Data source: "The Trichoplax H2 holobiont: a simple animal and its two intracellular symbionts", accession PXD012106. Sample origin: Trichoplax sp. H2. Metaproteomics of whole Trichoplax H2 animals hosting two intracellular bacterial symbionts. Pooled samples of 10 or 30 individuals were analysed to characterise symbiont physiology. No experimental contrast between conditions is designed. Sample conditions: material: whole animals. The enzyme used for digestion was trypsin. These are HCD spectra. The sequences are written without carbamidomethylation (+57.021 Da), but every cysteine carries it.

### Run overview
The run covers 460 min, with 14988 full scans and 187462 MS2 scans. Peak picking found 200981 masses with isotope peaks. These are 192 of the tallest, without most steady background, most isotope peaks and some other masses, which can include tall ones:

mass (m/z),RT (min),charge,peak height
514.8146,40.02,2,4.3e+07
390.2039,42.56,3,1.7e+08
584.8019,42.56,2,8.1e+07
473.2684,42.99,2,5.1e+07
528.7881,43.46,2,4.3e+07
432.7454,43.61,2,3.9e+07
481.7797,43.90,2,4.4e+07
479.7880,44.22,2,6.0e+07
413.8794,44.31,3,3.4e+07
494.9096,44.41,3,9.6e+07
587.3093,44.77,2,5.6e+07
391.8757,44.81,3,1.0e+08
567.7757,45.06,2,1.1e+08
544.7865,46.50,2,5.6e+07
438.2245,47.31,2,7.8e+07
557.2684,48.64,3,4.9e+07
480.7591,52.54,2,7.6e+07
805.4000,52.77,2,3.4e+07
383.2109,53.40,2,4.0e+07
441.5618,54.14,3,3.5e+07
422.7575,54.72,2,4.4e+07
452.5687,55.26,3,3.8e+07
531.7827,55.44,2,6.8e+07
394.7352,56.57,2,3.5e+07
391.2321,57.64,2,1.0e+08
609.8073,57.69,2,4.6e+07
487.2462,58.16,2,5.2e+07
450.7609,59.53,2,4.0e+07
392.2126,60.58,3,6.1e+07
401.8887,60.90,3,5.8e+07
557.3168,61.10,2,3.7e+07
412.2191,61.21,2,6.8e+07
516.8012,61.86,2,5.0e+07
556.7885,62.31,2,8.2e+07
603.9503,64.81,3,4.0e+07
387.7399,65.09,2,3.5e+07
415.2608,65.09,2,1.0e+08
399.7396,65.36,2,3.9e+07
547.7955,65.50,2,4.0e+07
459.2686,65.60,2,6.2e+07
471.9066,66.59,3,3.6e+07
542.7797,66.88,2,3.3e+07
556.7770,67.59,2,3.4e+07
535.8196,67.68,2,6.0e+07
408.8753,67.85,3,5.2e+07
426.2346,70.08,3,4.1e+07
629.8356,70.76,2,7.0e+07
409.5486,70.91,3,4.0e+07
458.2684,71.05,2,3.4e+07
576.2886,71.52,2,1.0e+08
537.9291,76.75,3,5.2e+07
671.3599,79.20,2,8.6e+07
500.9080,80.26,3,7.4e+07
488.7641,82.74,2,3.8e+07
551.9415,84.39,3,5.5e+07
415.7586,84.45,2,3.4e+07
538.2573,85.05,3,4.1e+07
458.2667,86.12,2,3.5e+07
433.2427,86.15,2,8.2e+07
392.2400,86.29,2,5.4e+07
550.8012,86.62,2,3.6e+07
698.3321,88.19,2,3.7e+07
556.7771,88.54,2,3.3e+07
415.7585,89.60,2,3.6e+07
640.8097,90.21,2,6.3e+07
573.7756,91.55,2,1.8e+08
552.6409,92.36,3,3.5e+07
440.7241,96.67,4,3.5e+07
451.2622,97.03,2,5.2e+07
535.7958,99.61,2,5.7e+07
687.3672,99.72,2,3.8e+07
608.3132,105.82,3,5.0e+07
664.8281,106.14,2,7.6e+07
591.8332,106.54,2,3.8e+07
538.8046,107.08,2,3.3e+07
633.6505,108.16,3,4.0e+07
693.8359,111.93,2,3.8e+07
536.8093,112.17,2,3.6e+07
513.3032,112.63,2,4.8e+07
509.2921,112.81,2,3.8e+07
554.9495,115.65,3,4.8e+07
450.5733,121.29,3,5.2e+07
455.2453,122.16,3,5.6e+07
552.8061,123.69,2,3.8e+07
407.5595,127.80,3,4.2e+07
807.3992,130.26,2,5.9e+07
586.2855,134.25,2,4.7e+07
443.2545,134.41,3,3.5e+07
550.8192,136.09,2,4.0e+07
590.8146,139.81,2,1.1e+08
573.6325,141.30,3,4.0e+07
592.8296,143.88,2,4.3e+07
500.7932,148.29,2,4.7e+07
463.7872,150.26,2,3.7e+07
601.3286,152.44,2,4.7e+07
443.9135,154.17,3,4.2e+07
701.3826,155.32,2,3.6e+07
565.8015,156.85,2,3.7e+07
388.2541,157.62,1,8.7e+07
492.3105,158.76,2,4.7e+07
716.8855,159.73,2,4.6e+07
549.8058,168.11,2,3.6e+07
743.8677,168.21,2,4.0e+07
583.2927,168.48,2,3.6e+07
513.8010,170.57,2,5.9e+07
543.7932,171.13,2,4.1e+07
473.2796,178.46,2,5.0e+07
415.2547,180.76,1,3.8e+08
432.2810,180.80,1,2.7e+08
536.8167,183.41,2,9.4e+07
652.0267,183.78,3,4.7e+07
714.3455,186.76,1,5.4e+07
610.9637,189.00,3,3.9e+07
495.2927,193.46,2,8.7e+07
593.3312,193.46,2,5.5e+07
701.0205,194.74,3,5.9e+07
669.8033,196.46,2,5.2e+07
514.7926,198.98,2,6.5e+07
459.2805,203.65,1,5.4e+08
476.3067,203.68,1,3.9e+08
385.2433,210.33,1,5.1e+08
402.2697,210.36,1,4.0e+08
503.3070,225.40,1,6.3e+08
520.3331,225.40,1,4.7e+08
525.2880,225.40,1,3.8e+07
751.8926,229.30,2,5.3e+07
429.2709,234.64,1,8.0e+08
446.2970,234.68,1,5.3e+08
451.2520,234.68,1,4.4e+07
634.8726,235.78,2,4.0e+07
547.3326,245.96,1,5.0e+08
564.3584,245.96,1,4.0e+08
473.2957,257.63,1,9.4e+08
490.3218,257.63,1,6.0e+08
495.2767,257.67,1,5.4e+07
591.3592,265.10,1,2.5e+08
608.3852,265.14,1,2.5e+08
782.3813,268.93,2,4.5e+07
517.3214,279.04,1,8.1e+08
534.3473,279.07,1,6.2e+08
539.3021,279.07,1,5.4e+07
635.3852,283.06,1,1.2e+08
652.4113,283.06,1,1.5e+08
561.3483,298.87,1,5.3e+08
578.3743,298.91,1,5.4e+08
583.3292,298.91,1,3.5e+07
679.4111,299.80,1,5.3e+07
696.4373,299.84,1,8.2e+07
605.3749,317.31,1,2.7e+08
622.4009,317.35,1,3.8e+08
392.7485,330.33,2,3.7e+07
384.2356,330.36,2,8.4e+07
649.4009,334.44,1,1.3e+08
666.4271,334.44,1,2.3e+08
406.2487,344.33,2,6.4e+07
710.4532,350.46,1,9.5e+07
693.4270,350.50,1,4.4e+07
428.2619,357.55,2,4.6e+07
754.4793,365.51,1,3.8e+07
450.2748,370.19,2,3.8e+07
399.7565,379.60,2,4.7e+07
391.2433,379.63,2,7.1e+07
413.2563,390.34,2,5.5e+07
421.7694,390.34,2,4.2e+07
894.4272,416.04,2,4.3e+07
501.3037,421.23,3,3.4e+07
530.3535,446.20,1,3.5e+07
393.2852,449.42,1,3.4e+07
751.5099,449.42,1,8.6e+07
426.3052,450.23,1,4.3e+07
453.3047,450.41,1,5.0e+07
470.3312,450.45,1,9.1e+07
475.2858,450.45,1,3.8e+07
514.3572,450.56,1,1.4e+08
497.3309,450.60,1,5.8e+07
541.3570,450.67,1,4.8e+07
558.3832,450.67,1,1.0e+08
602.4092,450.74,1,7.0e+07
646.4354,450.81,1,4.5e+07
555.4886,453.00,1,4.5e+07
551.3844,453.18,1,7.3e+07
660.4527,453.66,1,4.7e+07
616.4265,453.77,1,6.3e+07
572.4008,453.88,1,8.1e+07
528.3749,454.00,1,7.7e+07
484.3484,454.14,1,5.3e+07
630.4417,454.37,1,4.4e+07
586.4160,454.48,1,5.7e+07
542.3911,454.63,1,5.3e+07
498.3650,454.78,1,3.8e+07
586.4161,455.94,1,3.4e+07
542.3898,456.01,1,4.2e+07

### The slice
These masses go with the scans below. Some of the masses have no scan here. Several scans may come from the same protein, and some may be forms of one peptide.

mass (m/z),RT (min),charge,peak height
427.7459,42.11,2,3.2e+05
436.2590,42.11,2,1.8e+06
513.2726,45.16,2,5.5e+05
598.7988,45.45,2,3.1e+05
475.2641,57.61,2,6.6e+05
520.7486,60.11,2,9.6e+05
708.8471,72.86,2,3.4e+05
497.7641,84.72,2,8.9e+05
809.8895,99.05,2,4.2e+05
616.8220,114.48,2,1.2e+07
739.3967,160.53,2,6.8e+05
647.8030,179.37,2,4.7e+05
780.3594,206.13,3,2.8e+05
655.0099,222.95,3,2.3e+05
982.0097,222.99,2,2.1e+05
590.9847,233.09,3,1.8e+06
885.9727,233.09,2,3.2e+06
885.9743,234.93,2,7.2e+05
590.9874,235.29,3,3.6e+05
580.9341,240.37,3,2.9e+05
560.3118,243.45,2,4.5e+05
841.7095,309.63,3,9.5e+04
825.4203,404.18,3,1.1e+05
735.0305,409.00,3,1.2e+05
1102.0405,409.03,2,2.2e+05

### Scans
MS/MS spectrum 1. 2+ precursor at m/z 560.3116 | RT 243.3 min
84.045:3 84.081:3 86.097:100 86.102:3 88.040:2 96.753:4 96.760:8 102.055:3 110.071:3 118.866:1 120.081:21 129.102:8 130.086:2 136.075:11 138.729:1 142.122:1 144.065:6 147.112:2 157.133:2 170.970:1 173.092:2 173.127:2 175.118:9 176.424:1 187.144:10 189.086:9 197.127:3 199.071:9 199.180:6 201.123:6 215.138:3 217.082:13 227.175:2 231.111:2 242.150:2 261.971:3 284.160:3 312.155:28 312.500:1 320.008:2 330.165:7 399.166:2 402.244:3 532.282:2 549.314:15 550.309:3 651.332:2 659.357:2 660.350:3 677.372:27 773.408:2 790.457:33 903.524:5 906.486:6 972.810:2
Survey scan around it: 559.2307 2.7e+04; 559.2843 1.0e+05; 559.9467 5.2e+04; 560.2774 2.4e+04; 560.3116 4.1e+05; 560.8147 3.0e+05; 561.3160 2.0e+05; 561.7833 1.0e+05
Annotated peaks: y1 (175.118); y3 (402.244); y4 (549.314); y5 (677.372); y6 (790.457); b2 (217.082); b3 (330.165); y4-NH3 (532.282); y5-NH3 (660.350); b2-H2O (199.071); b3-H2O (312.155); a1 (88.040); a2 (189.086); int(TI-CO) (187.144); int(TI-H2O) (197.127); int(IL-CO) (199.180); int(TI) (215.138); int(IL) (227.175); int(LQ) (242.150); imm(Q-NH3) (84.045); imm(L/I) (86.097); imm(F) (120.081)
Peptide: DTILQFNLR (confidence 99%)
Source protein: Guanine nucleotide-binding protein subunit alpha (TRIADDRAFT_64258, B3S7R3, Trichoplax adhaerens)

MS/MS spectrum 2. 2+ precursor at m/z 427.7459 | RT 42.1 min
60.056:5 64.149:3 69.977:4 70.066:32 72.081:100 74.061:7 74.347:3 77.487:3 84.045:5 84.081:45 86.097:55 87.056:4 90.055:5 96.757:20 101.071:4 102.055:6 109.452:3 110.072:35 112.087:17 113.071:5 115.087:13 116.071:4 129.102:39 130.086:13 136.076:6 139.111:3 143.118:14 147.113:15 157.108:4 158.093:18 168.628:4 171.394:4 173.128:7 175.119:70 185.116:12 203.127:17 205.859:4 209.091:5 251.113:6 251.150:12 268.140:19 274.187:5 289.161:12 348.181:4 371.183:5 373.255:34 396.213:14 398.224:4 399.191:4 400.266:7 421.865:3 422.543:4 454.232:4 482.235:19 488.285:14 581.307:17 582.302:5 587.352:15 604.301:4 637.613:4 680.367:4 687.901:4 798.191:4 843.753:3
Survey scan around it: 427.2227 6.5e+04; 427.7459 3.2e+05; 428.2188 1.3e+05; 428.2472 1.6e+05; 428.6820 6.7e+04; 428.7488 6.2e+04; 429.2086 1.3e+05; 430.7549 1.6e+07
Annotated peaks: y1 (175.119); y2 (274.187); y3 (373.255); y4 (488.285); y5 (587.352); b2 (268.140); b4 (482.235); b5 (581.307); b6 (680.367); y1-H2O (157.108); y1-NH3 (158.093); b2-NH3 (251.113); a1 (84.045); imm(V) (72.081); imm(Q) (101.071); imm(R-NH3) (112.087)
Peptide: (pyro)-QRVDVVR (confidence 99%)
Source protein: Guanine nucleotide-binding protein subunit alpha (TRIADDRAFT_64258, B3S7R3, Trichoplax adhaerens)

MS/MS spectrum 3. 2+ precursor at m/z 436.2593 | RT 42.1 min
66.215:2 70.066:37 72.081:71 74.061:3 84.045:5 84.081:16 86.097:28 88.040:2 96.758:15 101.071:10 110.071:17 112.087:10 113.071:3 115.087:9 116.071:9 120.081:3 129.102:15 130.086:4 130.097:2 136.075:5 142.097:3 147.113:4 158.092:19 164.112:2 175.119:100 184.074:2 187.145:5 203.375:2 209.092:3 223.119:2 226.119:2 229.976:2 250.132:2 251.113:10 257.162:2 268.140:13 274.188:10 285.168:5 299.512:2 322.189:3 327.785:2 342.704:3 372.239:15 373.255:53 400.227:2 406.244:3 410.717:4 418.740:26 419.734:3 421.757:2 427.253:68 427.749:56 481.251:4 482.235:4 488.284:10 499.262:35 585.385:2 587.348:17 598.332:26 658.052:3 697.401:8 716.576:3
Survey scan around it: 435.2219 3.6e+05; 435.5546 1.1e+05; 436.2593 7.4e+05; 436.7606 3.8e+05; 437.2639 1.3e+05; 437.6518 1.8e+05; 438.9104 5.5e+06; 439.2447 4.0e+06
Compared with scan 2, the neutral mass is about 17.03 Da heavier. The peaks in common include that scan's y1, y2, y3, y4 and y5. Moved by the same mass: that scan's b2 to 285.168, b4 to 499.262, b5 to 598.332, b6 to 697.401.
Annotated peaks: y1 (175.119); y2 (274.188); y3 (373.255); y4 (488.284); y5 (587.348); b2 (285.168); b4 (499.262); b4 2+ (250.132); b5 (598.332); b6 (697.401); y1-NH3 (158.092); y2-NH3 (257.162); b2-NH3 (268.140); b4-H2O (481.251); b4-NH3 (482.235); a1 (101.071); p-H2O 2+ (427.253); p-NH3 2+ (427.749); imm(V) (72.081); imm(Q-NH3) (84.045); imm(D) (88.040); imm(R-NH3) (112.087)
Peptide: QRVDVVR (confidence 99%)
Source protein: Guanine nucleotide-binding protein subunit alpha (TRIADDRAFT_64258, B3S7R3, Trichoplax adhaerens)

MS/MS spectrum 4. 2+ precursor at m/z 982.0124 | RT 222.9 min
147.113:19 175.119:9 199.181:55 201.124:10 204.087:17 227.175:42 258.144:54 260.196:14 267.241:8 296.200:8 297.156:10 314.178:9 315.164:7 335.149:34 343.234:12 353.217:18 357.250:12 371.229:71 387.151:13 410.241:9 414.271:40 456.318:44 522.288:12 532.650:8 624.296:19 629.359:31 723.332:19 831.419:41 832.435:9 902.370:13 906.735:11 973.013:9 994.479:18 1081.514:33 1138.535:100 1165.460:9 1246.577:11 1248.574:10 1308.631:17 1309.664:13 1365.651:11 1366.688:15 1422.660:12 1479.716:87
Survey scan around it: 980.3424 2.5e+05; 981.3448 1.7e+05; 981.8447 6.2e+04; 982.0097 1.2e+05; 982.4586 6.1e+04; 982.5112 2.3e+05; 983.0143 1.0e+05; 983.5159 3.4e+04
Annotated peaks: y1 (147.113); y2 (260.196); y3 (357.250); y4 (414.271); y6 (629.359); y8 (831.419); y9 (994.479); y10 (1081.514); y11 (1138.535); y13 (1308.631); y14 (1365.651); y16 (1479.716); b2 (227.175); b4 (371.229); b3-H2O (296.200); b4-H2O (353.217); a2 (199.181); a4 (343.234); p-H2O 2+ (973.013); int(LS) (201.124); int(LSG) (258.144); int(SGIG) (315.164)
Peptide: LLSGIGGGGIGSYSDSQGPLK (confidence 99%)
Source protein: alanine transaminase (TRIADDRAFT_50189, B3RVC4, Trichoplax adhaerens)

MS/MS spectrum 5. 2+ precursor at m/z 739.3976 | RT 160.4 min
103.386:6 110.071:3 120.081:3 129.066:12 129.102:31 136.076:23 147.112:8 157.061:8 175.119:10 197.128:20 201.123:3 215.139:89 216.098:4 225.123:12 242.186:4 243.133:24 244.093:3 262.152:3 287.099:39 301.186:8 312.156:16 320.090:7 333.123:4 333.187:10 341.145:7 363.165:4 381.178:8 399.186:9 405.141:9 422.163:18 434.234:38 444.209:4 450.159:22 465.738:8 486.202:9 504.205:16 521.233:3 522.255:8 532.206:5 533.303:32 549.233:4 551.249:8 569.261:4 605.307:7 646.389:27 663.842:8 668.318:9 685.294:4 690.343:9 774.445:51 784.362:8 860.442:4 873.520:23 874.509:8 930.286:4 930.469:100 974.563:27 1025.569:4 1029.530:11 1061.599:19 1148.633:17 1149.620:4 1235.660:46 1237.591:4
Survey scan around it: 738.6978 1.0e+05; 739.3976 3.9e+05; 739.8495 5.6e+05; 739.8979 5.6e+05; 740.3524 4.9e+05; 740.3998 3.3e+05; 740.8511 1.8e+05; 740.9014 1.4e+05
Annotated peaks: y1 (175.119); y2 (262.152); y3 (333.187); y4 (434.234); y5 (533.303); y6 (646.389); y7 (774.445); y8 (873.520); y9 (974.563); y10 (1061.599); y11 (1148.633); y12 (1235.660); b2 (243.133); b2-H2O (225.123); b3-H2O (312.156); b4-H2O (399.186); a2 (215.139); int(IS) (201.123)
Peptide: EISSSTVQLVTASR (confidence 99%)
Source protein: I/LWEQ domain-containing protein (TRIADDRAFT_59009, B3S4A0, Trichoplax adhaerens)

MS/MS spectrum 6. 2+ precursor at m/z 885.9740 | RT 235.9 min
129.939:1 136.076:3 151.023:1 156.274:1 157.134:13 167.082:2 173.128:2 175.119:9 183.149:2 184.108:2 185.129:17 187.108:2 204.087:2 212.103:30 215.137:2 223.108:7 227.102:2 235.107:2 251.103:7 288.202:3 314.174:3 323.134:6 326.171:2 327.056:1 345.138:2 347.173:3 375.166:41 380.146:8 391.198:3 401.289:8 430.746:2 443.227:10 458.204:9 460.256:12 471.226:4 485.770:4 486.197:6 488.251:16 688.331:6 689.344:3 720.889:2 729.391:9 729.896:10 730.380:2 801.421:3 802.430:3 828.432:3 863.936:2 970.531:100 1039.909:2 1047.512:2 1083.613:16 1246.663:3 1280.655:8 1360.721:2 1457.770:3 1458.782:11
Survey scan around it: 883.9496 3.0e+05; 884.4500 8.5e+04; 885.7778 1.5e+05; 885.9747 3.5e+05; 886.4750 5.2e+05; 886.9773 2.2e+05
Annotated peaks: y1 (175.119); y2 (288.202); y3 (401.289); y8 (970.531); y8 2+ (485.770); y9 (1083.613); y10 (1246.663); y11 (1360.721); y12 (1457.770); y12 2+ (729.391); b2 (185.129); b3 (314.174); b6 (688.331); b7 (801.421); y12-NH3 2+ (720.889); a2 (157.134); int(PN-CO) (184.108); int(PN) (212.103); int(EP) (227.102); int(PNY) (375.166); int(NYL) (391.198); int(PNYL) (488.251); imm(Y) (136.076); y12 2+ isotope (729.896); b7 isotope (802.430)
Peptide: LAEPNYLPTQQDILR (confidence 99%)
Source protein: Guanine nucleotide-binding protein subunit alpha (TRIADDRAFT_64258, B3S7R3, Trichoplax adhaerens)

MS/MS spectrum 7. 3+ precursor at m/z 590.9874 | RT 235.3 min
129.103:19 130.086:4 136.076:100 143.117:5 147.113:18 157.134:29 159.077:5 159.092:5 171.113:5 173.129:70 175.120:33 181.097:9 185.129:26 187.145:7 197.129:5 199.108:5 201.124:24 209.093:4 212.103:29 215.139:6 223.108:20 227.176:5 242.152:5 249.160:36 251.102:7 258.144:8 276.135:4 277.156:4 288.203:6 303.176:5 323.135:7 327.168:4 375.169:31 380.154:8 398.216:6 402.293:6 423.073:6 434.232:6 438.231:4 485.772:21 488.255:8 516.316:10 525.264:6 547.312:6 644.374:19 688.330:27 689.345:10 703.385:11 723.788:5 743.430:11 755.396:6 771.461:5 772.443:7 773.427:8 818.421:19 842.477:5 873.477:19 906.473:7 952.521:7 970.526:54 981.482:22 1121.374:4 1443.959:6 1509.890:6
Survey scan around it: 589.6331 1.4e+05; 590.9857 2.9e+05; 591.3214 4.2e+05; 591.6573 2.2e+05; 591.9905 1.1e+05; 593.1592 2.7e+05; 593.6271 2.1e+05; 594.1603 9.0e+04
Same neutral mass as scan 6, in a different charge state. The peaks in common include that scan's b2, b6, y1, y2, y8 and y8 2+.
Annotated peaks: y1 (175.120); y2 (288.203); y4 (516.316); y5 (644.374); y6 (772.443); y7 (873.477); y8 (970.526); y8 2+ (485.772); b2 (185.129); b5 (525.264); b6 (688.330); y6-NH3 (755.396); y8-H2O (952.521); a2 (157.134); int(PT-CO) (171.113); int(PT-H2O) (181.097); int(PT) (199.108); int(PN) (212.103); int(IL) (227.176); int(YL-CO) (249.160); int(YL) (277.156); int(PTQ) (327.168); int(PNY) (375.169); int(PNYL) (488.255); imm(Y) (136.076)
Peptide: LAEPNYLPTQQDILR (confidence 90%)
Source protein: Guanine nucleotide-binding protein subunit alpha (TRIADDRAFT_64258, B3S7R3, Trichoplax adhaerens)

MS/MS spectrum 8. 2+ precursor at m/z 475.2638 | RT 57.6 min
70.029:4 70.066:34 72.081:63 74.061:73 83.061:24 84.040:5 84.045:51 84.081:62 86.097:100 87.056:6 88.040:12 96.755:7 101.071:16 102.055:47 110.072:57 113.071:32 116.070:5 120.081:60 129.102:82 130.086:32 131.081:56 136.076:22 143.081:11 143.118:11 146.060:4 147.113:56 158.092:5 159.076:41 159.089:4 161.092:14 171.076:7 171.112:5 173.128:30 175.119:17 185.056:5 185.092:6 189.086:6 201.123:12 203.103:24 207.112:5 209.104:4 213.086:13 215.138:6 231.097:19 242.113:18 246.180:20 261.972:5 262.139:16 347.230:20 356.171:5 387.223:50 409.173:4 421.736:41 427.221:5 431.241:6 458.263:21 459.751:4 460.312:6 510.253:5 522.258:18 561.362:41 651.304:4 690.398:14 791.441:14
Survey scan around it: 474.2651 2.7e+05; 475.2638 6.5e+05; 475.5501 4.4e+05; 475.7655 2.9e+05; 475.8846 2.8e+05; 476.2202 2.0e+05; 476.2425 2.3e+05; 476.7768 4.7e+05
Annotated peaks: y1 (147.113); y2 (246.180); y3 (347.230); y4 (460.312); y5 (561.362); y6 (690.398); y7 (791.441); b2 (159.076); y1-H2O (129.102); y1-NH3 (130.086); y7-H2O 2+ (387.223); b3-H2O (242.113); a2 (131.081); imm(V) (72.081); imm(T) (74.061); imm(E-H2O) (84.045); imm(K-NH3) (84.081); imm(L/I) (86.097); imm(E) (102.055)
Peptide: ASTETITVK (confidence 99%)
Source protein: I/LWEQ domain-containing protein (TRIADDRAFT_59009, B3S4A0, Trichoplax adhaerens)

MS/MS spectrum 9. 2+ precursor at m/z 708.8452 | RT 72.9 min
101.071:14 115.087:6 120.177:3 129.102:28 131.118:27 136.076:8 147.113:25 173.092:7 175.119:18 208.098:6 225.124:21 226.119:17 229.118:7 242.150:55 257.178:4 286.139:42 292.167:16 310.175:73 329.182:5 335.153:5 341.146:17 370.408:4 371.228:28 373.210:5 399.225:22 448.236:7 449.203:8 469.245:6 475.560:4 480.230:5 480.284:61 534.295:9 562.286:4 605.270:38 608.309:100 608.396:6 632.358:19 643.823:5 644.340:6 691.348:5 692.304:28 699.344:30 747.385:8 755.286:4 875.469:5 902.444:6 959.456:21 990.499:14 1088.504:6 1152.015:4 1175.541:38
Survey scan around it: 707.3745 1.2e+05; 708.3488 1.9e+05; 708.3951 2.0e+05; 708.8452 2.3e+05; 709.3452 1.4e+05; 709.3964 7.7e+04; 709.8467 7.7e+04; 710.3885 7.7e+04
Annotated peaks: y1 (147.113); y5 (605.270); y6 (692.304); y8 (902.444); y9 (959.456); y9 2+ (480.230); y10 (1088.504); y11 (1175.541); b2 (242.150); b3 (329.182); y1-H2O (129.102); b2-NH3 (225.124); imm(Q) (101.071)
Peptide: IQSEGPISPCNSK (confidence 99%)
Source protein: Kinase (TRIADDRAFT_55021, B3RQK4, Trichoplax adhaerens)

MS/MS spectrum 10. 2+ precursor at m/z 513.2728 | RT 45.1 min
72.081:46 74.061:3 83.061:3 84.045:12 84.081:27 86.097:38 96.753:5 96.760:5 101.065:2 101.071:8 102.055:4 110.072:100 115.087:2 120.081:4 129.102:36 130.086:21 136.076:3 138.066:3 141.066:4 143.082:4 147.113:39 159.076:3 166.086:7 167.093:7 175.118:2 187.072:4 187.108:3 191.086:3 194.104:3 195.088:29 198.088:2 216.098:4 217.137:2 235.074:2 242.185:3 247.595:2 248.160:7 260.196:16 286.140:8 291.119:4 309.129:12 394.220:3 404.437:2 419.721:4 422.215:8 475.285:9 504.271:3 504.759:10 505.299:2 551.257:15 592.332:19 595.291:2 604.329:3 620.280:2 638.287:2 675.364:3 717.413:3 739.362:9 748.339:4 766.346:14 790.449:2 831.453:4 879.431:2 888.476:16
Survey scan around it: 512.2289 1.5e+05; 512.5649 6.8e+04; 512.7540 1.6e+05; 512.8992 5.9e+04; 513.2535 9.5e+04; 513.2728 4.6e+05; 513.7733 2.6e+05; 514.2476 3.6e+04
Annotated peaks: y1 (147.113); y2 (260.196); y4 (475.285); y5 (604.329); y6 (717.413); y7 (831.453); y8 (888.476); b2 (195.088); b3 (309.129); b4 (422.215); b5 (551.257); b6 (638.287); b7 (766.346); b8 (879.431); y1-H2O (129.102); y1-NH3 (130.086); y2-H2O (242.185); b3-H2O (291.119); b6-H2O (620.280); b7-H2O (748.339); a2 (167.093); a4 (394.220); p-H2O 2+ (504.271); p-NH3 2+ (504.759); int(SQ-H2O) (198.088); int(SQ) (216.098); imm(E-H2O) (84.045); imm(K-NH3) (84.081); imm(L/I) (86.097); imm(Q) (101.071); imm(E) (102.055); imm(H) (110.072)
Peptide: HGNIESQLK (confidence 99%)
Source protein: I/LWEQ domain-containing protein (TRIADDRAFT_59009, B3S4A0, Trichoplax adhaerens)

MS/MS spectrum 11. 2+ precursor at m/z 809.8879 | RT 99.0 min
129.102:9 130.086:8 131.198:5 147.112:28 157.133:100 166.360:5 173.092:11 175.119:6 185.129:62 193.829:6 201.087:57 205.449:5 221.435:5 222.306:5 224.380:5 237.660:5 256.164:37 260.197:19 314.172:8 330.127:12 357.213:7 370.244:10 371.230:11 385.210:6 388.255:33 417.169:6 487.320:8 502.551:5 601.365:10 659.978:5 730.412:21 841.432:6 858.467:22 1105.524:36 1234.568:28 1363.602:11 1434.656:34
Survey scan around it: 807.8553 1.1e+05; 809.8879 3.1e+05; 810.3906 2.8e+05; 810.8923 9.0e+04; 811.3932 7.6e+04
Annotated peaks: y1 (147.112); y2 (260.197); y3 (388.255); y4 (487.320); y5 (601.365); y6 (730.412); y7 (858.467); y9 (1105.524); y10 (1234.568); y11 (1363.602); y12 (1434.656); b2 (185.129); b3 (256.164); b4 (385.210); y1-H2O (129.102); y1-NH3 (130.086); y3-H2O (370.244); y3-NH3 (371.230); y7-NH3 (841.432); a2 (157.133); a4 (357.213); int(AE-CO) (173.092); int(AE) (201.087); int(IAE) (314.172); int(AEE) (330.127)
Peptide: AIAEESCQENVQLK (confidence 99%)
Source protein: I/LWEQ domain-containing protein (TRIADDRAFT_59009, B3S4A0, Trichoplax adhaerens)

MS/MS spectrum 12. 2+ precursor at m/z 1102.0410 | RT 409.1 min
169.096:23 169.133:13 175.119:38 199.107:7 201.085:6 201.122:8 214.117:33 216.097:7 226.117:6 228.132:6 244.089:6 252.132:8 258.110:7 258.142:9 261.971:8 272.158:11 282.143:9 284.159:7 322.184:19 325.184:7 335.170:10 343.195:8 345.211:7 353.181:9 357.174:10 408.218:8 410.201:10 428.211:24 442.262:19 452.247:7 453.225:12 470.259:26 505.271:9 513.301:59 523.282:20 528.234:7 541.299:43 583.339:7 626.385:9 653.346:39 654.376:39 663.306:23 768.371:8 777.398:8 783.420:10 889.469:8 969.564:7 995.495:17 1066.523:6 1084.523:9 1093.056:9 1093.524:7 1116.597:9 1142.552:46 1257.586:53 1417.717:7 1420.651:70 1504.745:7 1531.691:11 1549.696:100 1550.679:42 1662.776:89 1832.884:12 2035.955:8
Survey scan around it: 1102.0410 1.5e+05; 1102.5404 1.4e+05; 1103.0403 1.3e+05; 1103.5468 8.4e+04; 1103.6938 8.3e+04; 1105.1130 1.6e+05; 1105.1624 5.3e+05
Annotated peaks: y1 (175.119); y2 (322.184); y3 (453.225); y5 (653.346); y6 (768.371); y8 (995.495); y9 (1142.552); y10 (1257.586); y11 (1420.651); y12 (1549.696); y13 (1662.776); y15 (1832.884); y18 2+ (1066.523); b2 (169.096); b5 (428.211); b6 (541.299); b7 (654.376); b8 (783.420); y12-H2O (1531.691); b3-H2O (252.132); b4-H2O (353.181); b5-H2O (410.201); b6-H2O (523.282); b13-H2O (1417.717); a6 (513.301); a7 (626.385); p-NH3 2+ (1093.524); int(PT) (199.107); int(TV) (201.122); int(NL) (228.132); int(TGI) (272.158); int(PTTG) (357.174); int(PTTGI) (470.259); int(PTTGII) (583.339)
Peptide: APTTGIIEYDFNLDTVMFR (confidence 99%)
Source protein: Guanine nucleotide-binding protein subunit alpha (TRIADDRAFT_64258, B3S7R3, Trichoplax adhaerens)

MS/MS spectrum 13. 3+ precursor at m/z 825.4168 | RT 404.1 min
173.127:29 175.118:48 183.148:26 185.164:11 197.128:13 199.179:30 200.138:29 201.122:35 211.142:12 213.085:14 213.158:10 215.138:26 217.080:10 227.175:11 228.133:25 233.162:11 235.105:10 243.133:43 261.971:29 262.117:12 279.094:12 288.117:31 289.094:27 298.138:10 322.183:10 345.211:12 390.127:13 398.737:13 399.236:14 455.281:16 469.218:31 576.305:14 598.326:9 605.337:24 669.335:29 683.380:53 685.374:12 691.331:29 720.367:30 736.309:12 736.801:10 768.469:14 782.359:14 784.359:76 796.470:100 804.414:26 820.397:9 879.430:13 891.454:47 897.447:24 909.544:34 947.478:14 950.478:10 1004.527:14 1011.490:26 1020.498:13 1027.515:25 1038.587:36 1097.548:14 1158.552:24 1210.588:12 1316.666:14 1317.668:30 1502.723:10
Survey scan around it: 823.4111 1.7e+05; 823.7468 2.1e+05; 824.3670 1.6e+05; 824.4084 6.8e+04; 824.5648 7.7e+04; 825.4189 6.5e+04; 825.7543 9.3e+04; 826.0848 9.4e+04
Annotated peaks: y1 (175.118); y2 (322.183); y3 (469.218); y5 (669.335); y6 (784.359); y7 (897.447); y8 (1011.490); y9 (1158.552); b7 (683.380); b8 (796.470); b8 2+ (398.737); b9 (909.544); b9 2+ (455.281); b10 (1038.587); b12 (1316.666); y5-CH4SO (605.337); y6-CH4SO (720.367); y7-H2O (879.430); a8 (768.469)
Peptide: VRAPTTGIIEYDFNLDTVM(ox)FR (confidence 99%)
Source protein: Guanine nucleotide-binding protein subunit alpha (TRIADDRAFT_64258, B3S7R3, Trichoplax adhaerens)

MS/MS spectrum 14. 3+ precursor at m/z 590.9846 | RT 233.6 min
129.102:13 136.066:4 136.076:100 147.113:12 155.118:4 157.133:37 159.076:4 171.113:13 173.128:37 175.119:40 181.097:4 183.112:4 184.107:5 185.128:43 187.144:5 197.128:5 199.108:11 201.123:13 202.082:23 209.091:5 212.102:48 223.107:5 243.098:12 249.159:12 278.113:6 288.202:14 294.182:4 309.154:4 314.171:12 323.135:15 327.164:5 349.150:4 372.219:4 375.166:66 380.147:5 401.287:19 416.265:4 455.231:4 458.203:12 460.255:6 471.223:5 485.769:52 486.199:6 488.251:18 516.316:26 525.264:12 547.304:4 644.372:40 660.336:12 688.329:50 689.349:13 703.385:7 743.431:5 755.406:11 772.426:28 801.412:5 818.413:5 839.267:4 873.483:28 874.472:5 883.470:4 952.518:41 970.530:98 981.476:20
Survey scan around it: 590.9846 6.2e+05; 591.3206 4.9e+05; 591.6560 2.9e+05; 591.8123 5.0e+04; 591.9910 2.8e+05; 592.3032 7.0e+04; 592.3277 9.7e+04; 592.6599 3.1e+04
Same neutral mass as scan 6, at another charge, but 2 min earlier. Recurring here: that scan's b3, b6, b7, y1, y2, y3, y8 and y8 2+.
Annotated peaks: y1 (175.119); y2 (288.202); y3 (401.287); y4 (516.316); y5 (644.372); y6 (772.426); y7 (873.483); y8 (970.530); y8 2+ (485.769); b2 (185.128); b3 (314.171); b5 (525.264); b6 (688.329); b7 (801.412); y6-NH3 (755.406); y8-H2O (952.518); a2 (157.133); a6 (660.336); int(PT-CO) (171.113); int(PT-H2O) (181.097); int(PN-CO) (184.107); int(PT) (199.108); int(PN) (212.102); int(NY) (278.113); int(PTQ-H2O) (309.154); int(PTQ) (327.164); int(PNY) (375.166); int(PNYL) (488.251); imm(Y) (136.076)
Peptide: LAEPNYLPTQQDILR (confidence 99%)
Source protein: Guanine nucleotide-binding protein subunit alpha (TRIADDRAFT_64258, B3S7R3, Trichoplax adhaerens)

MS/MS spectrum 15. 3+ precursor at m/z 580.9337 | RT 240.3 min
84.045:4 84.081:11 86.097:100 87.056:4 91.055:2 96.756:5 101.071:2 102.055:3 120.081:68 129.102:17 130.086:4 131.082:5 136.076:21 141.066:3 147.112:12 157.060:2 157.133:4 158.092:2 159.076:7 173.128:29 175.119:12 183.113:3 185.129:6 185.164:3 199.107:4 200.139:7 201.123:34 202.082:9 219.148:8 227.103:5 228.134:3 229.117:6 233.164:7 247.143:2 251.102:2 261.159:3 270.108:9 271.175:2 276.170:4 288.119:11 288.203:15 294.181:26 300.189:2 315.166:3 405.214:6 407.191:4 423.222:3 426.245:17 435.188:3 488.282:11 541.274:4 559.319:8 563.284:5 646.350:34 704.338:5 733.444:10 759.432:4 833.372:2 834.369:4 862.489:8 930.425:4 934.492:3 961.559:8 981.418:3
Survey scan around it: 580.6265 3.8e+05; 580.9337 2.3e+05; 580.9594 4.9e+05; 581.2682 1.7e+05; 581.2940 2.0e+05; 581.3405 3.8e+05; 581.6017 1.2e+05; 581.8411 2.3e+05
Annotated peaks: y1 (175.119); y4 (426.245); y5 (541.274); y6 (704.338); y7 (833.372); y8 (930.425); b2 (202.082); b3 (315.166); y1-NH3 (158.092); int(DGP) (270.108); imm(E-H2O) (84.045); imm(L/I) (86.097); imm(N) (87.056); imm(E) (102.055); imm(F) (120.081); imm(Y) (136.076)
Peptide: SNIADYFPEYDGPPR (confidence 99%)
Source protein: Guanine nucleotide-binding protein subunit alpha (TRIADDRAFT_64258, B3S7R3, Trichoplax adhaerens)
Likely also present: SLVESVSSLIK/2 at m/z 581.34, with y1 (147.112); b2 (201.123); b3 (300.189); y7 (733.444); y8 (862.489); y9 (961.559)

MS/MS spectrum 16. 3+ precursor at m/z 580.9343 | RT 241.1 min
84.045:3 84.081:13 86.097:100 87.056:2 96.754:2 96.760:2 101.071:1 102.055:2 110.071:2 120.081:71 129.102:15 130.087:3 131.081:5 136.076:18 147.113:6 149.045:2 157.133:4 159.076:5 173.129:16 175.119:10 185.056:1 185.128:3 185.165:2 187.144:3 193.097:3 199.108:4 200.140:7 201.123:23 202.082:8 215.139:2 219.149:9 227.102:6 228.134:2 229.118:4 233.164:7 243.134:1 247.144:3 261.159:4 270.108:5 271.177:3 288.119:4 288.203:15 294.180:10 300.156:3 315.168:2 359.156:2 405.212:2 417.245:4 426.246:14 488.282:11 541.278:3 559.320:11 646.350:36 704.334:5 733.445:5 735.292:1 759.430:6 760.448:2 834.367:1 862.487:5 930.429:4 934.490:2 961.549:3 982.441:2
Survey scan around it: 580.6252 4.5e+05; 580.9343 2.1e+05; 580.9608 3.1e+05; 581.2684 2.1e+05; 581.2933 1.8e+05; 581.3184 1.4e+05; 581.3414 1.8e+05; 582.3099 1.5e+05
Same precursor as scan 15. The peaks in common include that scan's b2, b3, y1, y4, y5, y6 and y8.
Annotated peaks: y1 (175.119); y4 (426.246); y5 (541.278); y6 (704.334); y8 (930.429); b2 (202.082); b3 (315.168); b2-NH3 (185.056); int(IA-CO) (157.133); int(IA) (185.128); int(PE-CO) (199.108); int(NI-CO) (200.140); int(PE) (227.102); int(NI) (228.134); int(DGP) (270.108); int(IAD) (300.156); imm(E-H2O) (84.045); imm(L/I) (86.097); imm(N) (87.056); imm(E) (102.055); imm(F) (120.081); imm(Y) (136.076)
Peptide: SNIADYFPEYDGPPR (confidence 99%)
Source protein: Guanine nucleotide-binding protein subunit alpha (TRIADDRAFT_64258, B3S7R3, Trichoplax adhaerens)

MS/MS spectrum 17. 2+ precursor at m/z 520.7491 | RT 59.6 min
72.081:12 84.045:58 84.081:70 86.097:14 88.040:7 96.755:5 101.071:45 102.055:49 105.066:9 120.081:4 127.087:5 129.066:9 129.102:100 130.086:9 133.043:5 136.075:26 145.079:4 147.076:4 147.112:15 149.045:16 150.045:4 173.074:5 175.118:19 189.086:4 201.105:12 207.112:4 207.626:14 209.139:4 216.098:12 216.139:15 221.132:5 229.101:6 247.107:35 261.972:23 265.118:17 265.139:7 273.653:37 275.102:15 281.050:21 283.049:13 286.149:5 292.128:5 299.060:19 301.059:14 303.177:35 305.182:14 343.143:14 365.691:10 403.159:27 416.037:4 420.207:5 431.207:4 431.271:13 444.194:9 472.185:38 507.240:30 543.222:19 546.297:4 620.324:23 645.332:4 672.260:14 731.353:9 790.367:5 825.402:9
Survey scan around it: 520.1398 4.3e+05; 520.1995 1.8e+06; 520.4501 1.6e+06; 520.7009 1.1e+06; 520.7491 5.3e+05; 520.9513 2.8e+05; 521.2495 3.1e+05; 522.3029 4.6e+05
Annotated peaks: y1 (147.112); y3 (305.182); y4 (420.207); y5 (507.240); y6 (620.324); y1-H2O (129.102); y1-NH3 (130.086); y7-NH3 (731.353); y7-H2O 2+ (365.691); b2-H2O (275.102); b3-H2O (403.159); a1 (102.055); a2 (265.118); imm(E-H2O) (84.045); imm(K-NH3) (84.081); imm(L/I) (86.097); imm(D) (88.040); imm(Q) (101.071); imm(Y) (136.075)
Peptide: EYQLSDSAK (confidence 99%)
Source protein: Guanine nucleotide-binding protein subunit alpha (TRIADDRAFT_64258, B3S7R3, Trichoplax adhaerens)

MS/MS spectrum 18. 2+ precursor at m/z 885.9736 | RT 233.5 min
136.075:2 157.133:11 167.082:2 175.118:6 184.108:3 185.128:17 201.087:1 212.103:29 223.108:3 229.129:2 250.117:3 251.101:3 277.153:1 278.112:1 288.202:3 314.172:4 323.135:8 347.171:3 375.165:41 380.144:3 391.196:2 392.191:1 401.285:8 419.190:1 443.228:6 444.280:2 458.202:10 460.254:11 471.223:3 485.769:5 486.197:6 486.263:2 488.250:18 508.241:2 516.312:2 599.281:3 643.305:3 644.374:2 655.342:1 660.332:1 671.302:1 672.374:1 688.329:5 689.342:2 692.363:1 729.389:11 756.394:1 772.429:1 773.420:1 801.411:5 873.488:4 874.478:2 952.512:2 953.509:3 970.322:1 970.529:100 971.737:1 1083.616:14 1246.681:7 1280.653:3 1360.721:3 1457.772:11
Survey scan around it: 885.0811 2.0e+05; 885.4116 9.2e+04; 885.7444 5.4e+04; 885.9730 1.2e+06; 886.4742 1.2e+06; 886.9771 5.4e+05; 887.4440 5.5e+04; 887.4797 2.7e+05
Same neutral mass as scan 14, at another charge and at about the same time. Recurring here: that scan's y2, y3, y4, y5, y6, y7, y8 and y8 2+.
Annotated peaks: y1 (175.118); y2 (288.202); y3 (401.285); y4 (516.312); y5 (644.374); y6 (772.429); y7 (873.488); y8 (970.529); y8 2+ (485.769); y9 (1083.616); y10 (1246.681); y11 (1360.721); y12 (1457.772); y12 2+ (729.389); b2 (185.128); b3 (314.172); b6 (688.329); b7 (801.411); y8-H2O (952.512); y8-NH3 (953.509); b5-NH3 (508.241); b6-NH3 (671.302); a2 (157.133); a6 (660.332); a7 (773.420); int(PN-CO) (184.108); int(AE) (201.087); int(PN) (212.103); int(NY-CO) (250.117); int(YL) (277.153); int(NY) (278.112); int(PNY) (375.165); int(NYL) (391.196); int(PNYL) (488.250); imm(Y) (136.075)
Peptide: LAEPNYLPTQQDILR (confidence 99%)
Source protein: Guanine nucleotide-binding protein subunit alpha (TRIADDRAFT_64258, B3S7R3, Trichoplax adhaerens)

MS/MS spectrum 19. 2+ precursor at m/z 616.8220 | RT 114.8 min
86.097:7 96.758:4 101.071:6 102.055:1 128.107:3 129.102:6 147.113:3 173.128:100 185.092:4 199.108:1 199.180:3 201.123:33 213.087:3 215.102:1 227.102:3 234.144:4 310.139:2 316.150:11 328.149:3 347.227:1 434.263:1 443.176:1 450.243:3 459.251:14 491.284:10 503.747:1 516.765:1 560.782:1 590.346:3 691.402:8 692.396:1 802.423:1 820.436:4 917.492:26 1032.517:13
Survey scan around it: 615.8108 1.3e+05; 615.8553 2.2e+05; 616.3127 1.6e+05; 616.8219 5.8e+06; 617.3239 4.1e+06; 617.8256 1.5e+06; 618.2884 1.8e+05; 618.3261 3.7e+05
Annotated peaks: y1 (147.113); y2 (234.144); y3 (347.227); y4 (434.263); y5 (491.284); y6 (590.346); y7 (691.402); y8 (820.436); y9 (917.492); y9 2+ (459.251); y10 (1032.517); y10 2+ (516.765); b2 (201.123); b3 (316.150); y1-H2O (129.102); y8-H2O (802.423); y9-H2O 2+ (450.243); a2 (173.128); int(DP-CO) (185.092); int(PE-CO) (199.108); int(DP) (213.087); int(VD) (215.102); int(PE) (227.102); int(PET-H2O) (310.139); int(PET) (328.149); int(DPET) (443.176); imm(L/I) (86.097); imm(E) (102.055)
Peptide: TVDPETVGSLSK (confidence 99%)
Source protein: Guanine nucleotide-binding protein subunit alpha (TRIADDRAFT_64258, B3S7R3, Trichoplax adhaerens)

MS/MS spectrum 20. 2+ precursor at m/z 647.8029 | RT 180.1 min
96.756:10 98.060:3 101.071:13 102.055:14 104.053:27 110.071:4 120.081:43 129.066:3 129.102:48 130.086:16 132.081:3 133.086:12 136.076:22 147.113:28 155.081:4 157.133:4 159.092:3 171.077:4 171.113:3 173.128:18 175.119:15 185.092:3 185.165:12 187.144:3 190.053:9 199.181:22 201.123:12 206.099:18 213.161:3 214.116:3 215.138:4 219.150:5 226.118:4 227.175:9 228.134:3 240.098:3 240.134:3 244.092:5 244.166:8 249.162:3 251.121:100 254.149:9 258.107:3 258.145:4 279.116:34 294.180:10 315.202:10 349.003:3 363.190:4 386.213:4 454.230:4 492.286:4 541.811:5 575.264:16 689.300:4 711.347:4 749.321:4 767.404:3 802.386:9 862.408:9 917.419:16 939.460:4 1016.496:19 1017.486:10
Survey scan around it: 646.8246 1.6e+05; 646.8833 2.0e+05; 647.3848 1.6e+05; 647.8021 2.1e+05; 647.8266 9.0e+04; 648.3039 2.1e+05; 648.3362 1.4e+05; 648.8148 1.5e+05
Annotated peaks: y1 (147.113); y3 (363.190); y5 (575.264); y6 (689.300); y7 (802.386); y8 (917.419); y9 (1016.496); b2 (279.116); y1-H2O (129.102); y1-NH3 (130.086); y2-H2O (258.145); a2 (251.121); int(LN) (228.134); imm(E) (102.055); imm(M) (104.053); imm(F) (120.081)
Peptide: MFVDLNPDSEK (confidence 99%)
Source protein: Guanine nucleotide-binding protein subunit alpha (TRIADDRAFT_64258, B3S7R3, Trichoplax adhaerens)

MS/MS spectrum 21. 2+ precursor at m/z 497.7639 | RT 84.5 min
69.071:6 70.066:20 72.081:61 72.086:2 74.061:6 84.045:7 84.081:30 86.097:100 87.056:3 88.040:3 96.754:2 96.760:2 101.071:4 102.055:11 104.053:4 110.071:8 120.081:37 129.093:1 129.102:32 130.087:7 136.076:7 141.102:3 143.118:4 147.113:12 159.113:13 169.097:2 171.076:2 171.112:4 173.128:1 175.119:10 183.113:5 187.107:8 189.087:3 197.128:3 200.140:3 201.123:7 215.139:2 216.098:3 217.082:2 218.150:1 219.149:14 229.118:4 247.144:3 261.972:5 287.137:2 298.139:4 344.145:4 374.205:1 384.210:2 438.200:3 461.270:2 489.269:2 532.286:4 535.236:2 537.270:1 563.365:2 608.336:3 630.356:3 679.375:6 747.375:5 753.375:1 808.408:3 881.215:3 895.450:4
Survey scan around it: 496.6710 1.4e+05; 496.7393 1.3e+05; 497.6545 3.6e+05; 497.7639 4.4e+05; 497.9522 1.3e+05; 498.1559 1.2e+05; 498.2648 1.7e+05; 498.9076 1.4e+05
Annotated peaks: y1 (147.113); y4 (461.270); y5 (608.336); y6 (679.375); y7 (808.408); y8 (895.450); b2 (187.107); y1-H2O (129.102); y1-NH3 (130.087); b2-H2O (169.097); b3-H2O (298.139); a2 (159.113); int(SI-CO) (173.128); int(SI-H2O) (183.113); int(SE-CO) (189.087); int(SI) (201.123); int(SE) (217.082); imm(V) (72.081); imm(E-H2O) (84.045); imm(K-NH3) (84.081); imm(L/I) (86.097); imm(N) (87.056); imm(E) (102.055); imm(F) (120.081)
Peptide: VSEAFNSIK (confidence 99%)
Source protein: alanine transaminase (TRIADDRAFT_50189, B3RVC4, Trichoplax adhaerens)

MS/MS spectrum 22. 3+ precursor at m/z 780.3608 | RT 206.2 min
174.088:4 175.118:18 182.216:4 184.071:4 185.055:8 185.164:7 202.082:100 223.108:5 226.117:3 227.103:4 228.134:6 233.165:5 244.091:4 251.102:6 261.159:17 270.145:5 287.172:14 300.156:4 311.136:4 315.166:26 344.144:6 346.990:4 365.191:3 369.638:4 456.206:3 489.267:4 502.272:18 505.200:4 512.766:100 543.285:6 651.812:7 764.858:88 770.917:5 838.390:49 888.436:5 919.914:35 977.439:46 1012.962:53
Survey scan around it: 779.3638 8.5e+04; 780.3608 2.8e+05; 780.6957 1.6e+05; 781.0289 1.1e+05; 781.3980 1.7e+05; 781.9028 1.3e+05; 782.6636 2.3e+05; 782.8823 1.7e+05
Compared with scan 16, this peptide measures about 598.28 Da heavier. Recurring here: scan 16's b2, b3 and y1.
Annotated peaks: y1 (175.118); y5 (502.272); y10 2+ (512.766); y12 2+ (651.812); y14 2+ (764.858); y15 2+ (838.390); y17 2+ (977.439); y18 2+ (1012.962); b2 (202.082); b3 (315.166); b2-H2O (184.071); b2-NH3 (185.055); a2 (174.088); a3 (287.172); int(PE) (227.103); int(NI) (228.134); int(IAD) (300.156); int(YF) (311.136)
Peptide: SNIADYFPEYDGPPRDAQAGR (confidence 99%)
Source protein: Guanine nucleotide-binding protein subunit alpha (TRIADDRAFT_64258, B3S7R3, Trichoplax adhaerens)

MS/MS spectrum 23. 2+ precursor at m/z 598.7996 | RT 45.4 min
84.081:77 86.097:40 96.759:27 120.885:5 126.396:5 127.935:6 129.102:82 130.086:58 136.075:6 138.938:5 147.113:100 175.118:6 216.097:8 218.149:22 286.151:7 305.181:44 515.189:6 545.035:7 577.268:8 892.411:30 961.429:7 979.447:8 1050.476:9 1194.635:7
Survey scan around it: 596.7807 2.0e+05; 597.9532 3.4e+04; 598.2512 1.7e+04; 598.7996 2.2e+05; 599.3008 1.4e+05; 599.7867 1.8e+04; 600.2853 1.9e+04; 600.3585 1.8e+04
Annotated peaks: y1 (147.113); y2 (218.149); y3 (305.181); b2 (286.151); b4 (577.268); b7 (892.411); b8 (979.447); b9 (1050.476); y1-H2O (129.102); y1-NH3 (130.086); b8-H2O (961.429); imm(K-NH3) (84.081); imm(L/I) (86.097); imm(Y) (136.075)
Peptide: REYQLSDSAK (confidence 99%)
Source protein: Guanine nucleotide-binding protein subunit alpha (TRIADDRAFT_64258, B3S7R3, Trichoplax adhaerens)

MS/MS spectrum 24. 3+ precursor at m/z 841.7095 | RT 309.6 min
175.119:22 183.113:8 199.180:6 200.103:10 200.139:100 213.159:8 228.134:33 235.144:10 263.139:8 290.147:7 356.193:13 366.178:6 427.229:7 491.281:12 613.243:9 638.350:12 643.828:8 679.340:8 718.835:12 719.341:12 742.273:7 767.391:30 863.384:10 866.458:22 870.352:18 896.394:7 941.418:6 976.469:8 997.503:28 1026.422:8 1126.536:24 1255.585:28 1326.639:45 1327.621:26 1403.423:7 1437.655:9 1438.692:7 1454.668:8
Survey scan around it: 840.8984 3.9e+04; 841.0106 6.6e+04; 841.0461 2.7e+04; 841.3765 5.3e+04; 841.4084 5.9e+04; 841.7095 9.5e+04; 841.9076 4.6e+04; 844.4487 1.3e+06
Annotated peaks: y1 (175.119); y2 (290.147); y4 (613.243); y5 (742.273); y6 (870.352); y8 (1026.422); b3 (366.178); b6 (679.340); b8-H2O (863.384); b9-H2O (976.469)
Peptide: EHVEAIDSIWNDSGVQECYDR at M+1 (confidence 85%)
Source protein: Guanine nucleotide-binding protein subunit alpha (TRIADDRAFT_64258, B3S7R3, Trichoplax adhaerens)

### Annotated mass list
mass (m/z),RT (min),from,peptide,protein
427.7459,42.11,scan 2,(pyro)-QRVDVVR,Guanine nucleotide-binding protein subunit alpha (B3S7R3)
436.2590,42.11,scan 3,QRVDVVR,Guanine nucleotide-binding protein subunit alpha (B3S7R3)
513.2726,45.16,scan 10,HGNIESQLK,I/LWEQ domain-containing protein (B3S4A0)
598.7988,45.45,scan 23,REYQLSDSAK,Guanine nucleotide-binding protein subunit alpha (B3S7R3)
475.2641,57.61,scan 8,ASTETITVK,I/LWEQ domain-containing protein (B3S4A0)
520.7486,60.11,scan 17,EYQLSDSAK,Guanine nucleotide-binding protein subunit alpha (B3S7R3)
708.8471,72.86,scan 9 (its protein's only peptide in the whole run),IQSEGPISPCNSK,Kinase (B3RQK4) (rests on one peptide)
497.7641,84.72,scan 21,VSEAFNSIK,alanine transaminase (B3RVC4)
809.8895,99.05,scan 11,AIAEESCQENVQLK,I/LWEQ domain-containing protein (B3S4A0)
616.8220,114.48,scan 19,TVDPETVGSLSK,Guanine nucleotide-binding protein subunit alpha (B3S7R3)
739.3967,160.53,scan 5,EISSSTVQLVTASR,I/LWEQ domain-containing protein (B3S4A0)
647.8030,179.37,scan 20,MFVDLNPDSEK,Guanine nucleotide-binding protein subunit alpha (B3S7R3)
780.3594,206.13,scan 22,SNIADYFPEYDGPPRDAQAGR,Guanine nucleotide-binding protein subunit alpha (B3S7R3)
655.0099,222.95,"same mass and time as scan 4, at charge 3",LLSGIGGGGIGSYSDSQGPLK,alanine transaminase (B3RVC4)
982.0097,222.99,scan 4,LLSGIGGGGIGSYSDSQGPLK,alanine transaminase (B3RVC4)
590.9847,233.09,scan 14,LAEPNYLPTQQDILR,Guanine nucleotide-binding protein subunit alpha (B3S7R3)
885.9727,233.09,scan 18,LAEPNYLPTQQDILR,Guanine nucleotide-binding protein subunit alpha (B3S7R3)
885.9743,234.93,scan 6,LAEPNYLPTQQDILR,Guanine nucleotide-binding protein subunit alpha (B3S7R3)
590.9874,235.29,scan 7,LAEPNYLPTQQDILR,Guanine nucleotide-binding protein subunit alpha (B3S7R3)
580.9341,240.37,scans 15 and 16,SNIADYFPEYDGPPR,Guanine nucleotide-binding protein subunit alpha (B3S7R3)
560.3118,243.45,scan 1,DTILQFNLR,Guanine nucleotide-binding protein subunit alpha (B3S7R3)
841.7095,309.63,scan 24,EHVEAIDSIWNDSGVQECYDR at M+1,Guanine nucleotide-binding protein subunit alpha (B3S7R3)
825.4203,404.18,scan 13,VRAPTTGIIEYDFNLDTVM(ox)FR,Guanine nucleotide-binding protein subunit alpha (B3S7R3)
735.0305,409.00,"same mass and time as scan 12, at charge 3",APTTGIIEYDFNLDTVMFR,Guanine nucleotide-binding protein subunit alpha (B3S7R3)
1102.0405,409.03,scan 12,APTTGIIEYDFNLDTVMFR,Guanine nucleotide-binding protein subunit alpha (B3S7R3)

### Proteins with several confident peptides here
- Scans 1, 2, 3, 6, 7, 12, 13, 14, 15, 16, 17, 18, 19, 20, 22, 23 and 24: 12 peptides of Guanine nucleotide-binding protein subunit alpha (TRIADDRAFT_64258, B3S7R3, Trichoplax adhaerens). These scans cover residues 102-141, 143-152, 161-196, 280-300, 306-316 and 340-348 of its 353 residues.
- Scans 4 and 21: 2 peptides of alanine transaminase (TRIADDRAFT_50189, B3RVC4, Trichoplax adhaerens). These scans cover residues 86-106 and 365-373 of its 469 residues.
- Scans 5, 8, 10 and 11: 4 peptides of I/LWEQ domain-containing protein (TRIADDRAFT_59009, B3S4A0, Trichoplax adhaerens). These scans cover residues 357-370, 413-421, 492-500 and 795-808 of its 936 residues.